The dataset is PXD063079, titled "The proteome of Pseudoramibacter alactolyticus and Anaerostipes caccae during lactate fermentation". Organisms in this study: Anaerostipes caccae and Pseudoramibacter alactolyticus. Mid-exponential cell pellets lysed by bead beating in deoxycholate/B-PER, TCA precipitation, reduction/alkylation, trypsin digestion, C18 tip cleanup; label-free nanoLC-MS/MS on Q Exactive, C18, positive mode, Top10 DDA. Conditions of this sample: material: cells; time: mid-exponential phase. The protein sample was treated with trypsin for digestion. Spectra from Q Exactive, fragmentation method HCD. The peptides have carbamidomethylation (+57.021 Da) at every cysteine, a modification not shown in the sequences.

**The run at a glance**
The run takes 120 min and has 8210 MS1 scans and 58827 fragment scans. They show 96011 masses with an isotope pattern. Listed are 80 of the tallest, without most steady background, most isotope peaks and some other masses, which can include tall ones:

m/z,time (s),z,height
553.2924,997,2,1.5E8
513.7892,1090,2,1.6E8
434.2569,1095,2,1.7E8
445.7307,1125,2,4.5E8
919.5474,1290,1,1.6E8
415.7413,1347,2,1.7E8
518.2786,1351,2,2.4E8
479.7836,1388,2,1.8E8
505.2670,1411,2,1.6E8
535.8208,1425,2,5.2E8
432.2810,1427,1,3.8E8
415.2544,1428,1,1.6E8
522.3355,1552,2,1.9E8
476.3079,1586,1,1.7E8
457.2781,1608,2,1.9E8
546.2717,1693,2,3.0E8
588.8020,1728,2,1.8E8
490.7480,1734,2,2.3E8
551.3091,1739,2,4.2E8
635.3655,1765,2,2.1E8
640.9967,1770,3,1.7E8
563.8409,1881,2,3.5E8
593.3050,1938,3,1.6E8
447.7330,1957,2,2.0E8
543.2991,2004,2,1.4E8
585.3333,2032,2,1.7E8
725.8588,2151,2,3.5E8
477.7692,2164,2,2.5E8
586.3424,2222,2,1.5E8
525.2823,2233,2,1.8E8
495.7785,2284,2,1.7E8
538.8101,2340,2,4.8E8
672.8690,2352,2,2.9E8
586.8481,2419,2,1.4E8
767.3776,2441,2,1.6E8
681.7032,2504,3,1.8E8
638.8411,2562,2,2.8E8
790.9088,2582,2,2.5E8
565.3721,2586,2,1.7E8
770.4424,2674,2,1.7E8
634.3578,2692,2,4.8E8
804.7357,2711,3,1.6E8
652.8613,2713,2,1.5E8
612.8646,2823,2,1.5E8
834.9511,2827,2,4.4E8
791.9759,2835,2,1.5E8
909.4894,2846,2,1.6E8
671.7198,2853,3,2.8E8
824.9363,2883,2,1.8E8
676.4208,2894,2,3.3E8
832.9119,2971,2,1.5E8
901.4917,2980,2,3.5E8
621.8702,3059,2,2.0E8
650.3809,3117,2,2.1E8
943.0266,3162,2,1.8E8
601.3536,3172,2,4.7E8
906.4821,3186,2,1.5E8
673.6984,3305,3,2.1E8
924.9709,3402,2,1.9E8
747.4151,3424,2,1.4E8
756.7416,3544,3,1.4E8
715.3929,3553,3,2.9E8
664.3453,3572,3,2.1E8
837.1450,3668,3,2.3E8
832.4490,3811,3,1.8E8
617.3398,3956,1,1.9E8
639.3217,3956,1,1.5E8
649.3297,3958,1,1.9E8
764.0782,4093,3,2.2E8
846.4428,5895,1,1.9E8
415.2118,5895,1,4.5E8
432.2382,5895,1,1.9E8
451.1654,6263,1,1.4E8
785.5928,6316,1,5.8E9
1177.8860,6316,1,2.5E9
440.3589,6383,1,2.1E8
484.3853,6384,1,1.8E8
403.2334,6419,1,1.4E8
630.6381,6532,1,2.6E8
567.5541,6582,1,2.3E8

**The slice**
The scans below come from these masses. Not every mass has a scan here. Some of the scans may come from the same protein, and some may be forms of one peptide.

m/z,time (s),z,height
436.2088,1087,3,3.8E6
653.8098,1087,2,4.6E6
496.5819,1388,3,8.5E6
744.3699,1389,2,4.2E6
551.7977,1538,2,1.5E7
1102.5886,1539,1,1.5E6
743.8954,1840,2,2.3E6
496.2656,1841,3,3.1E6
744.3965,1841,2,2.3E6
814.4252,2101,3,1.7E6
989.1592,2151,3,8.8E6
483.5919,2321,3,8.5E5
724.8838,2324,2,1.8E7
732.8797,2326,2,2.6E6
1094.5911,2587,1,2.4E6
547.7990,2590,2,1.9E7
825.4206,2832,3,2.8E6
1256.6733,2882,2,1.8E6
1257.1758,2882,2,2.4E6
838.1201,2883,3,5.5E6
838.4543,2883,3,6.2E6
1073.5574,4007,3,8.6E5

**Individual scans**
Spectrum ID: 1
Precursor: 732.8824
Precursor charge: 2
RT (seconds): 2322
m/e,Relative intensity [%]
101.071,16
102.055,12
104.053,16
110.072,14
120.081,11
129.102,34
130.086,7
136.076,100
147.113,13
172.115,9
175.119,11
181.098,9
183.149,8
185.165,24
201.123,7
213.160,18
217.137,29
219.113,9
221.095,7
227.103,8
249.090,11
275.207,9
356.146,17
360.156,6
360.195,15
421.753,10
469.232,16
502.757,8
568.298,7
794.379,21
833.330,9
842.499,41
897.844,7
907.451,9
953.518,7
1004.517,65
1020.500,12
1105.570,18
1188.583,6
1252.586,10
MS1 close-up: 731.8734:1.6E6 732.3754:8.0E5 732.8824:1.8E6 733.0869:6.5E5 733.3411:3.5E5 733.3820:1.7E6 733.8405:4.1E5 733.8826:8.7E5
Assigned peaks:
- 175.119: y1
- 794.379: y7
- 907.451: y8
- 1004.517: y9
- 502.757: y9^2
- 1105.570: y10
- 1252.586: y11
- 213.160: b2
- 360.195: b3
- 185.165: a2
- 102.055: imm. E
- 104.053: imm. M
- 120.081: imm. F
Candidate peptides:
#1 IVM(+15.99)TPIGTNFAER 99%

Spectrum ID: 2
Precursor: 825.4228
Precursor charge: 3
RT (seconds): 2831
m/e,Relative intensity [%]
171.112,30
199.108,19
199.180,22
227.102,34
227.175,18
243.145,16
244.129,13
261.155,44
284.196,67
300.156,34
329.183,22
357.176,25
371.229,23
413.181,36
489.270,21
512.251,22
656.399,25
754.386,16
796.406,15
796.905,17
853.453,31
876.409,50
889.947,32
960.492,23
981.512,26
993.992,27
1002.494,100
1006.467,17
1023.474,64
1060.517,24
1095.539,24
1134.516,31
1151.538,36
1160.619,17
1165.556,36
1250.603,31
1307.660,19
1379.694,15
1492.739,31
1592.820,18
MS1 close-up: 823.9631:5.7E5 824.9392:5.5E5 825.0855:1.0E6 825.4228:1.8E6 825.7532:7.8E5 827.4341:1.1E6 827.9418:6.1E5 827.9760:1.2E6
Assigned peaks:
- 261.155: y2
- 489.270: y4
- 876.409: y8
- 1023.474: y9
- 1151.538: y10
- 1250.603: y11
- 1492.739: y13
- 796.406: y14^2
- 1002.494: y17^2
- 171.112: b2
- 284.196: b3
- 981.512: b9
- 1095.539: b10
- 243.145: y2-18
- 244.129: y2-17
- 1134.516: y10-17
- 993.992: y17-17^2
- 199.108: int. PE-28
- 199.180: int. LI-28
- 227.102: int. PE
- 227.175: int. LI
- 300.156: int. IAD
- 413.181: int. PEW
- 512.251: int. PEWV
- 754.386: int. PEWVNK
- 796.905: y14^2 isotope
Candidate peptides:
#1 GLIADPEWVNKVQFGNTDDINK selected as M+1 99%

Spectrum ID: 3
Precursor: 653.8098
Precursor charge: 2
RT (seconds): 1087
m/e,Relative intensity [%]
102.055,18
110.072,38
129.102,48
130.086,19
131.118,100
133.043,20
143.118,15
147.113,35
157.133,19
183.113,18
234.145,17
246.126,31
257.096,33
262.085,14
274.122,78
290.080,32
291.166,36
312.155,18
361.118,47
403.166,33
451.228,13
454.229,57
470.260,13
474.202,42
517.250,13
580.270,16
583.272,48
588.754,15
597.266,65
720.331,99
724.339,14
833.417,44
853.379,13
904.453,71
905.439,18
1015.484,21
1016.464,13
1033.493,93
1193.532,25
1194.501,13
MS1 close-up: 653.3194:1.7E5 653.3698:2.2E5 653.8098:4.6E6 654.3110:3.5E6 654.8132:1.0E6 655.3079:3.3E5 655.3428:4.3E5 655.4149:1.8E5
Assigned peaks:
- 147.113: y1
- 234.145: y2
- 291.166: y3
- 454.229: y4
- 583.272: y5
- 720.331: y6
- 833.417: y7
- 904.453: y8
- 1033.493: y9
- 517.250: y9^2
- 1193.532: y10
- 597.266: y10^2
- 274.122: b2
- 403.166: b3
- 474.202: b4
- 724.339: b6
- 853.379: b7
- 129.102: y1-18
- 130.086: y1-17
- 1015.484: y9-18
- 588.754: y10-17^2
- 246.126: a2
- 262.085: int. CE-28
- 290.080: int. CE
- 361.118: int. CEA
- 451.228: int. EAIH
- 102.055: imm. E
- 110.072: imm. H
- 133.043: imm. C(cam)
Candidate peptides:
#1 LCEAIHEYGSK 99%

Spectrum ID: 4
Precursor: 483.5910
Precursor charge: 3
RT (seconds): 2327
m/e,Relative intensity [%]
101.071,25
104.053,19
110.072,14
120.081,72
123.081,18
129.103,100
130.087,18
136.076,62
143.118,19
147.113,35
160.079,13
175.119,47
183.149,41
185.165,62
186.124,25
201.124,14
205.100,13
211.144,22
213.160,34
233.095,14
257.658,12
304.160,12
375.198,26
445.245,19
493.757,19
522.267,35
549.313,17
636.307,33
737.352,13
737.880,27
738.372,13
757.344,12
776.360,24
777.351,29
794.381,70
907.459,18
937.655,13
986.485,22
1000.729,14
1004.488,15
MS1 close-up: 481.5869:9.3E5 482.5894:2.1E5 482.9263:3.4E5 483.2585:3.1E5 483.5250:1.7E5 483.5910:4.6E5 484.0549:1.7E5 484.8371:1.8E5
Against scan 1, the neutral mass is about 16.00 Da lighter. Shared peaks include that scan's b2, y1, y7 and y8.
Assigned peaks:
- 175.119: y1
- 304.160: y2
- 375.198: y3
- 522.267: y4
- 636.307: y5
- 737.352: y6
- 794.381: y7
- 907.459: y8
- 213.160: b2
- 445.245: b4
- 776.360: y7-18
- 777.351: y7-17
- 493.757: y9-18^2
- 185.165: a2
- 183.149: int. PI-28
- 205.100: int. MT-28
- 211.144: int. PI
- 233.095: int. MT
- 104.053: imm. M
- 120.081: imm. F
Candidate peptides:
#1 IVMTPIGTNFAER 99%

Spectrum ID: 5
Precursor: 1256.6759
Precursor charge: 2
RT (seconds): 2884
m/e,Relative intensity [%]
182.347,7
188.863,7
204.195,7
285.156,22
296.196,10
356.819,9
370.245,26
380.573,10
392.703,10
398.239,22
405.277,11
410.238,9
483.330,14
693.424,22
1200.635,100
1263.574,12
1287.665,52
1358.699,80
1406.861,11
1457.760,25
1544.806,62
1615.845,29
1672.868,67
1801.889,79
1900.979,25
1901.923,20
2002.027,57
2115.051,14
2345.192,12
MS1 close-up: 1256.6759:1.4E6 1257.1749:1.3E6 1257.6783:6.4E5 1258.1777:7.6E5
Assigned peaks:
- 1200.635: y11
- 1287.665: y12
- 1358.699: y13
- 1457.760: y14
- 1544.806: y15
- 1615.845: y16
- 1672.868: y17
- 1801.889: y18
- 1900.979: y19
- 2002.027: y20
- 285.156: b4
- 398.239: b5
- 693.424: b8-18
- 370.245: a5
Candidate peptides:
#1 GGIGLITVEGASVASPQGSLSTNQLR 90%

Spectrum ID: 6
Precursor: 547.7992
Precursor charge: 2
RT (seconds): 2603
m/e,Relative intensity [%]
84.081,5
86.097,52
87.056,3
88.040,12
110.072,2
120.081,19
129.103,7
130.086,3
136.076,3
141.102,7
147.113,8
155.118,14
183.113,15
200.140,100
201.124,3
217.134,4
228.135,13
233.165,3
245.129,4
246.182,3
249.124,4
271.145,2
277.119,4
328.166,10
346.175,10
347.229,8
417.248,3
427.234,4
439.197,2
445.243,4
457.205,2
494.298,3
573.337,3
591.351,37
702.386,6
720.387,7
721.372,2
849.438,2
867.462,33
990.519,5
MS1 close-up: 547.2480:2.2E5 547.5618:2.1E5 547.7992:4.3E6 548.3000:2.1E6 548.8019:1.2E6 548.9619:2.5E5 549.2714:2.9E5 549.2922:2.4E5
Assigned peaks:
- 147.113: y1
- 246.182: y2
- 347.229: y3
- 494.298: y4
- 591.351: y5
- 720.387: y6
- 867.462: y7
- 228.135: b2
- 129.103: y1-18
- 130.086: y1-17
- 573.337: y5-18
- 702.386: y6-18
- 87.056: a1
- 200.140: a2
- 183.113: int. TV-18
- 201.124: int. TV
- 217.134: int. PF-28
- 245.129: int. PF
- 249.124: int. FT
- 277.119: int. FE
- 328.166: int. PFT-18
- 346.175: int. PFT
- 445.243: int. PFTV
- 84.081: imm. K-17
- 86.097: imm. L/I
- 120.081: imm. F
Candidate peptides:
#1 NIFEPFTVK 99%

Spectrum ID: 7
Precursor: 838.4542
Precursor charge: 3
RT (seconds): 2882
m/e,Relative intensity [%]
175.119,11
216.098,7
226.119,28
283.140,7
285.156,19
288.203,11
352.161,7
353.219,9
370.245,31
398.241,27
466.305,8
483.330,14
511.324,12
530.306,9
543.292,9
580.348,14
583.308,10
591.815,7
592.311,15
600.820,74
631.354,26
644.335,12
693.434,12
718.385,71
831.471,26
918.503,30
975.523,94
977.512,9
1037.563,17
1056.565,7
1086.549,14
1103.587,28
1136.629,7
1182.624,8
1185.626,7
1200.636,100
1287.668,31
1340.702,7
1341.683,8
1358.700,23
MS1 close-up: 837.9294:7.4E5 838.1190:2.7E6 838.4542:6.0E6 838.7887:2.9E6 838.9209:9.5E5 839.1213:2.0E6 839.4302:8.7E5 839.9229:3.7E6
Assigned peaks:
- 175.119: y1
- 288.203: y2
- 530.306: y4
- 631.354: y5
- 718.385: y6
- 831.471: y7
- 918.503: y8
- 975.523: y9
- 1103.587: y10
- 1200.636: y11
- 600.820: y11^2
- 1287.668: y12
- 644.335: y12^2
- 1358.700: y13
- 285.156: b4
- 398.241: b5
- 511.324: b6
- 1086.549: y10-17
- 543.292: y10-18^2
- 1182.624: y11-18
- 591.815: y11-18^2
- 592.311: y11-17^2
- 1340.702: y13-18
- 1341.683: y13-17
- 693.434: b8-18
- 1037.563: b12-18
- 1136.629: b13-18
- 370.245: a5
- 483.330: a6
- 216.098: int. TN
- 226.119: int. PQ
- 283.140: int. PQG
Candidate peptides:
#1 GGIGLITVEGASVASPQGSLSTNQLR selected as M+1 99%

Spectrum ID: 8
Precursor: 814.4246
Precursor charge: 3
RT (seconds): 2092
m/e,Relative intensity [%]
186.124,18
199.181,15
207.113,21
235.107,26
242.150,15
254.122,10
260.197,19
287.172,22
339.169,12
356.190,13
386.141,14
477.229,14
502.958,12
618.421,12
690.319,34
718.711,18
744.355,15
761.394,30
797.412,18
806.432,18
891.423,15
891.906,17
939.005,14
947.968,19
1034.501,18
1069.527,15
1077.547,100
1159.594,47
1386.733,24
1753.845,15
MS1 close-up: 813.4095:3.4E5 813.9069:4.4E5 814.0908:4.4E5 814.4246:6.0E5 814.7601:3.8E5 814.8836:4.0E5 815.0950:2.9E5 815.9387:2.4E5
Assigned peaks:
- 260.197: y2
- 1077.547: y19^2
- 761.394: y20^3
- 287.172: b3
- 1753.845: b16
- 1034.501: b19^2
Candidate peptides:
#1 TGKPCTAEGNIREPEIANEILK selected as M+1 60%

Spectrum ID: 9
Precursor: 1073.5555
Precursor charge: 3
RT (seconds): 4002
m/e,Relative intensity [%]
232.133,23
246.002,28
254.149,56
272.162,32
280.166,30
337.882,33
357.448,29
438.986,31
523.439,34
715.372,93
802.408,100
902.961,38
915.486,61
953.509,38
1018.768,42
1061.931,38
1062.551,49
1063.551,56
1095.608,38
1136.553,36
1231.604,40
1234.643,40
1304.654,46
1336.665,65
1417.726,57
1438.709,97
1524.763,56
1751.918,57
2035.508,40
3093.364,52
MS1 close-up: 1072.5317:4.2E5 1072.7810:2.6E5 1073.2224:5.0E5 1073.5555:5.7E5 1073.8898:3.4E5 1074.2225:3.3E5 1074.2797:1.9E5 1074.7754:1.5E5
Assigned peaks:
- 715.372: y6
- 802.408: y7
- 915.486: y8
- 1062.551: y9
- 1304.654: y11
- 1417.726: y12
- 1336.665: y24^2
- 1438.709: y26^2
- 1524.763: y28^2
- 272.162: b3
- 1234.643: y22-18^2
- 254.149: b3-18
- 1063.551: y9 isotope
Candidate peptides:
#1 AVTAGFDAVEIQ(+0.98)AGHGYLLNQFLSPLTNDR 60%
#2 AVTAGFDAVEIQAGHGYLLNQFLSPLTNDR selected as M+1 25%
A deamidated peptide is hard to tell from a heavier isotope of the unmodified one.

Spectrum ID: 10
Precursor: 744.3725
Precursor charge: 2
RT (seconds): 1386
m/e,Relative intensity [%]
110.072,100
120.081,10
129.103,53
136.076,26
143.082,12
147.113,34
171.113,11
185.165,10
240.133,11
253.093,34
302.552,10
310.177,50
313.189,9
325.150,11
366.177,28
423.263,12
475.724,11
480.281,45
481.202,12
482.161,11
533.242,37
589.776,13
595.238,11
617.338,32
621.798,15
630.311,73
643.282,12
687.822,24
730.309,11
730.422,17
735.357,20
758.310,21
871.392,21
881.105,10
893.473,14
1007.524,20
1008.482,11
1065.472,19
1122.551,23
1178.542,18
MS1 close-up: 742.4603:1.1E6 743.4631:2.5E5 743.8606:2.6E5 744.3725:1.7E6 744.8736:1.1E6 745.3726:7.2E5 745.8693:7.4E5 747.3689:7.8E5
Assigned peaks:
- 147.113: y1
- 310.177: y2
- 423.263: y3
- 480.281: y4
- 617.338: y5
- 730.422: y6
- 893.473: y7
- 1007.524: y8
- 1122.551: y9
- 630.311: y10^2
- 687.822: y11^2
- 366.177: b3
- 481.202: b4
- 595.238: b5
- 758.310: b6
- 871.392: b7
- 1065.472: b9
- 533.242: b9^2
- 1178.542: b10
- 589.776: b10^2
- 129.103: y1-18
- 621.798: y10-17^2
- 730.309: a6
- 735.357: precursor-18^2
- 171.113: int. GL
- 253.093: int. DH
- 482.161: int. DHDN
- 110.072: imm. H
- 136.076: imm. Y
Candidate peptides:
#1 IDHDNYIHGLYK 99%

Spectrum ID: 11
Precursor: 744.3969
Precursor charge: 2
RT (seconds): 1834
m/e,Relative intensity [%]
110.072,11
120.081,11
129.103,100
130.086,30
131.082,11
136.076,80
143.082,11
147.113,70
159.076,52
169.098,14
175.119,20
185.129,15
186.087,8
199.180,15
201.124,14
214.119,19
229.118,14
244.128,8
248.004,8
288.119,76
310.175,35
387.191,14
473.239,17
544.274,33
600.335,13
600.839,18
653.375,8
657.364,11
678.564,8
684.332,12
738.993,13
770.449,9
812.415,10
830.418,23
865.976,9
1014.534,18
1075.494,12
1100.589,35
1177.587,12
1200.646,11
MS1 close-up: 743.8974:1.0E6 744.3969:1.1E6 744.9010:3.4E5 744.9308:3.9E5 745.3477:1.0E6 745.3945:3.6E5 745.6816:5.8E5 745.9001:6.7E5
Assigned peaks:
- 147.113: y1
- 310.175: y2
- 473.239: y3
- 544.274: y4
- 657.364: y5
- 770.449: y6
- 1100.589: y9
- 600.335: y10^2
- 159.076: b2
- 288.119: b3
- 387.191: b4
- 830.418: b8
- 1014.534: b10
- 1177.587: b11
- 129.103: y1-18
- 130.086: y1-17
- 812.415: b8-18
- 131.082: a2
- 185.129: int. IA
- 201.124: int. EV-28
- 229.118: int. EV
- 244.128: int. DK
- 136.076: imm. Y
- 600.839: y10^2 isotope
Candidate peptides:
#1 TGEVSDKLIAYYK selected as M+1 99%

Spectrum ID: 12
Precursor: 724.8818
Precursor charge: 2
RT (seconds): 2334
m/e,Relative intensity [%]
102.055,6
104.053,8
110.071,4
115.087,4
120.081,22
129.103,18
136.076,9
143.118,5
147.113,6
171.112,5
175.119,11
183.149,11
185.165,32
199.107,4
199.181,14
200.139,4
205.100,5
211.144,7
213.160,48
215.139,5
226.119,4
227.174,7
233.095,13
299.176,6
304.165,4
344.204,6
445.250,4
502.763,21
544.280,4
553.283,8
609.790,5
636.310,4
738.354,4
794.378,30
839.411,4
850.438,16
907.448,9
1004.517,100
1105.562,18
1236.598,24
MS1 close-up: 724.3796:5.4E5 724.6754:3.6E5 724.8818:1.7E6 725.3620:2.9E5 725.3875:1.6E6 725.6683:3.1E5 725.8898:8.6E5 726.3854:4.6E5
The same neutral mass as scan 4, in a different charge state and at about the same time. Shared peaks include that scan's b2, b4, y1, y2, y5 and y7.
Assigned peaks:
- 175.119: y1
- 304.165: y2
- 636.310: y5
- 794.378: y7
- 1004.517: y9
- 502.763: y9^2
- 1105.562: y10
- 553.283: y10^2
- 1236.598: y11
- 213.160: b2
- 344.204: b3
- 445.250: b4
- 544.280: y10-18^2
- 185.165: a2
- 143.118: int. IG-28
- 171.112: int. IG
- 183.149: int. PI-28
- 199.107: int. TP
- 205.100: int. MT-28
- 211.144: int. PI
- 233.095: int. MT
- 102.055: imm. E
- 104.053: imm. M
- 120.081: imm. F
Candidate peptides:
#1 IVMTPIGTNFAER 99%

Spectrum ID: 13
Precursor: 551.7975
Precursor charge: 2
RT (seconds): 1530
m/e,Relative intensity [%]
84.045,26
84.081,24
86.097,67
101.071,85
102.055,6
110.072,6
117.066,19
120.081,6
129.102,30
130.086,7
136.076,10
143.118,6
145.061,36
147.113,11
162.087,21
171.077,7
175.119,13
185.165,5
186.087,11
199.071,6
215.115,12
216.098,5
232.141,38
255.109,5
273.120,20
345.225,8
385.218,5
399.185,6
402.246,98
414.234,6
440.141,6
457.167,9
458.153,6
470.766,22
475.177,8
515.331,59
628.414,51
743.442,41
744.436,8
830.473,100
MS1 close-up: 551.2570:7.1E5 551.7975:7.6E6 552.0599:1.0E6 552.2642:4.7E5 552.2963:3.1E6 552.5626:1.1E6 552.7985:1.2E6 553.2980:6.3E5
Assigned peaks:
- 175.119: y1
- 232.141: y2
- 345.225: y3
- 402.246: y4
- 515.331: y5
- 628.414: y6
- 743.442: y7
- 830.473: y8
- 145.061: b2
- 273.120: b3
- 475.177: b5
- 215.115: y2-17
- 385.218: y4-17
- 470.766: y9-18^2
- 255.109: b3-18
- 457.167: b5-18
- 458.153: b5-17
- 117.066: a2
- 186.087: int. GQ
- 216.098: int. QS
- 84.045: imm. Q-17
- 86.097: imm. L/I
- 101.071: imm. Q
Candidate peptides:
#1 SGQSDLIGIGR 99%

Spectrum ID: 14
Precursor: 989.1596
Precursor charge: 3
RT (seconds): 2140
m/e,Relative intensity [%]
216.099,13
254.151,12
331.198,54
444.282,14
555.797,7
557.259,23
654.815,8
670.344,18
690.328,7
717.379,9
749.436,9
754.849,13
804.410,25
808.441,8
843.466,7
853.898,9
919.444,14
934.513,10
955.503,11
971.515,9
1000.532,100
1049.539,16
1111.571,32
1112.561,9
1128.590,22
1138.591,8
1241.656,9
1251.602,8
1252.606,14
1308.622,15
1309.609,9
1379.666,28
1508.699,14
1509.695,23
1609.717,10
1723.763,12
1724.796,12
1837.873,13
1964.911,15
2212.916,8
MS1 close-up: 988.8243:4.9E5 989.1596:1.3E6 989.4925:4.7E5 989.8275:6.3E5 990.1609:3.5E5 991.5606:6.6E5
Assigned peaks:
- 331.198: y3
- 444.282: y4
- 717.379: y7
- 804.410: y8
- 1000.532: y10
- 1128.590: y11
- 749.436: b7
- 934.513: b10
- 1049.539: b11
- 1251.602: b13
- 1308.622: b14
- 654.815: b14^2
- 1379.666: b15
- 690.328: b15^2
- 1508.699: b16
- 754.849: b16^2
- 1964.911: b20
- 1111.571: y11-17
- 555.797: y11-18^2
- 254.151: b3-18
- 853.898: b18-17^2
- 216.099: int. TN
- 557.259: int. PVSASD
- 1252.606: b13 isotope
- 1509.695: b16 isotope
Candidate peptides:
#1 ASILLNHGGADSDGAETNIQPVSASDIPSK selected as M+1 90%
#2 ASILLNHGGADSDGAETN(+0.98)IQPVSASDIPSK 10%
A deamidated peptide is hard to tell from a heavier isotope of the unmodified one.

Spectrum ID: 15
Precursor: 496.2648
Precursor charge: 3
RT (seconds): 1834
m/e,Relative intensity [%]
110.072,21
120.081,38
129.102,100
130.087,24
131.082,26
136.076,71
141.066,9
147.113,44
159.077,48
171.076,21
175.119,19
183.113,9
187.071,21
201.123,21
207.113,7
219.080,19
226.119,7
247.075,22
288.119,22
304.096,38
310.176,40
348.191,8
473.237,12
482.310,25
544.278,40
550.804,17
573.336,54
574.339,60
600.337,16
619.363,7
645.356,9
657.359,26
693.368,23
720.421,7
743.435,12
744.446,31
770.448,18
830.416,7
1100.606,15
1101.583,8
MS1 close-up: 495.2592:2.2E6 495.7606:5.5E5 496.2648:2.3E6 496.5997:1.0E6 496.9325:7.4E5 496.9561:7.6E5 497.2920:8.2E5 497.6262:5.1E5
Assigned peaks:
- 147.113: y1
- 310.176: y2
- 473.237: y3
- 544.278: y4
- 657.359: y5
- 770.448: y6
- 1100.606: y9
- 550.804: y9^2
- 600.337: y10^2
- 693.368: y12^2
- 159.077: b2
- 288.119: b3
- 830.416: b8
- 129.102: y1-18
- 130.087: y1-17
- 141.066: b2-18
- 131.082: a2
- 187.071: int. GE
- 348.191: int. IAY
- 136.076: imm. Y
Candidate peptides:
#1 TGEVSDKLIAYYK 99%

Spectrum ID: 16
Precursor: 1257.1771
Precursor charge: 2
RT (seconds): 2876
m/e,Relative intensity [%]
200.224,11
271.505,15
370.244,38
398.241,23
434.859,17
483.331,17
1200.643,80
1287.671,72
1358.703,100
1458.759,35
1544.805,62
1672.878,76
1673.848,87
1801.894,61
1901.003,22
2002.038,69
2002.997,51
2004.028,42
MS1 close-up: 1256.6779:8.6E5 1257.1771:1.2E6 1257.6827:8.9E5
Assigned peaks:
- 1200.643: y11
- 1287.671: y12
- 1358.703: y13
- 1544.805: y15
- 1672.878: y17
- 1801.894: y18
- 1901.003: y19
- 2002.038: y20
- 398.241: b5
- 370.244: a5
Candidate peptides:
#1 GGIGLITVEGASVASPQGSLSTNQLR selected as M+1 90%

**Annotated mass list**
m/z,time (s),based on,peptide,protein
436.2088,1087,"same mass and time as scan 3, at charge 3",LCEAIHEYGSK,Pyridine nucleotide-disulfide oxidoreductase (B0MDT8)
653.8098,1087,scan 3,LCEAIHEYGSK,Pyridine nucleotide-disulfide oxidoreductase (B0MDT8)
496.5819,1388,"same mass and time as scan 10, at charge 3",IDHDNYIHGLYK,Pyridine nucleotide-disulfide oxidoreductase (B0MDT8)
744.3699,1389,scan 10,IDHDNYIHGLYK,Pyridine nucleotide-disulfide oxidoreductase (B0MDT8)
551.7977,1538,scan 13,SGQSDLIGIGR,Pyridine nucleotide-disulfide oxidoreductase (B0MDT8)
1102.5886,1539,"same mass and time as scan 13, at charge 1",SGQSDLIGIGR,Pyridine nucleotide-disulfide oxidoreductase (B0MDT8)
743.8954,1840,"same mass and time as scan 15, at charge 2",TGEVSDKLIAYYK,Pyridine nucleotide-disulfide oxidoreductase (B0MDT8)
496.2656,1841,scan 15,TGEVSDKLIAYYK,Pyridine nucleotide-disulfide oxidoreductase (B0MDT8)
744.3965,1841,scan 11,TGEVSDKLIAYYK selected as M+1,Pyridine nucleotide-disulfide oxidoreductase (B0MDT8)
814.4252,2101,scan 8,TGKPCTAEGNIREPEIANEILK selected as M+1 (uncertain),"Pyridine nucleotide-disulfide oxidoreductase (B0MDT8), if the peptide is right"
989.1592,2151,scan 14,ASILLNHGGADSDGAETNIQPVSASDIPSK selected as M+1,Pyridine nucleotide-disulfide oxidoreductase (B0MDT8)
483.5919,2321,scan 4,IVMTPIGTNFAER,Pyridine nucleotide-disulfide oxidoreductase (B0MDT8)
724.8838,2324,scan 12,IVMTPIGTNFAER,Pyridine nucleotide-disulfide oxidoreductase (B0MDT8)
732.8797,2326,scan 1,IVM(+15.99)TPIGTNFAER,Pyridine nucleotide-disulfide oxidoreductase (B0MDT8)
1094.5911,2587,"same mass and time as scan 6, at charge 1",NIFEPFTVK,Pyridine nucleotide-disulfide oxidoreductase (B0MDT8)
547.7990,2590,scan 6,NIFEPFTVK,Pyridine nucleotide-disulfide oxidoreductase (B0MDT8)
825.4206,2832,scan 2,GLIADPEWVNKVQFGNTDDINK selected as M+1,Pyridine nucleotide-disulfide oxidoreductase (B0MDT8)
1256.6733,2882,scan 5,GGIGLITVEGASVASPQGSLSTNQLR,Pyridine nucleotide-disulfide oxidoreductase (B0MDT8)
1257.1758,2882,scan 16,GGIGLITVEGASVASPQGSLSTNQLR selected as M+1,Pyridine nucleotide-disulfide oxidoreductase (B0MDT8)
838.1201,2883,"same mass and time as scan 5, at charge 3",GGIGLITVEGASVASPQGSLSTNQLR,Pyridine nucleotide-disulfide oxidoreductase (B0MDT8)
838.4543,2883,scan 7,GGIGLITVEGASVASPQGSLSTNQLR selected as M+1,Pyridine nucleotide-disulfide oxidoreductase (B0MDT8)
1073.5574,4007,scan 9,AVTAGFDAVEIQ(+0.98)AGHGYLLNQFLSPLTNDR (uncertain),Pyridine nucleotide-disulfide oxidoreductase (B0MDT8)

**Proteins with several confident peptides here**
- Scans 1, 2, 3, 4, 5, 6, 7, 9, 10, 11, 12, 13, 14, 15 and 16: 10 peptides of Pyridine nucleotide-disulfide oxidoreductase (ANACAC_01731, B0MDT8, Anaerostipes caccae). These scans cover residues 13-21, 29-54, 59-137, 165-194 and 316-348 of its 668 residues. Scan 8 may belong here too.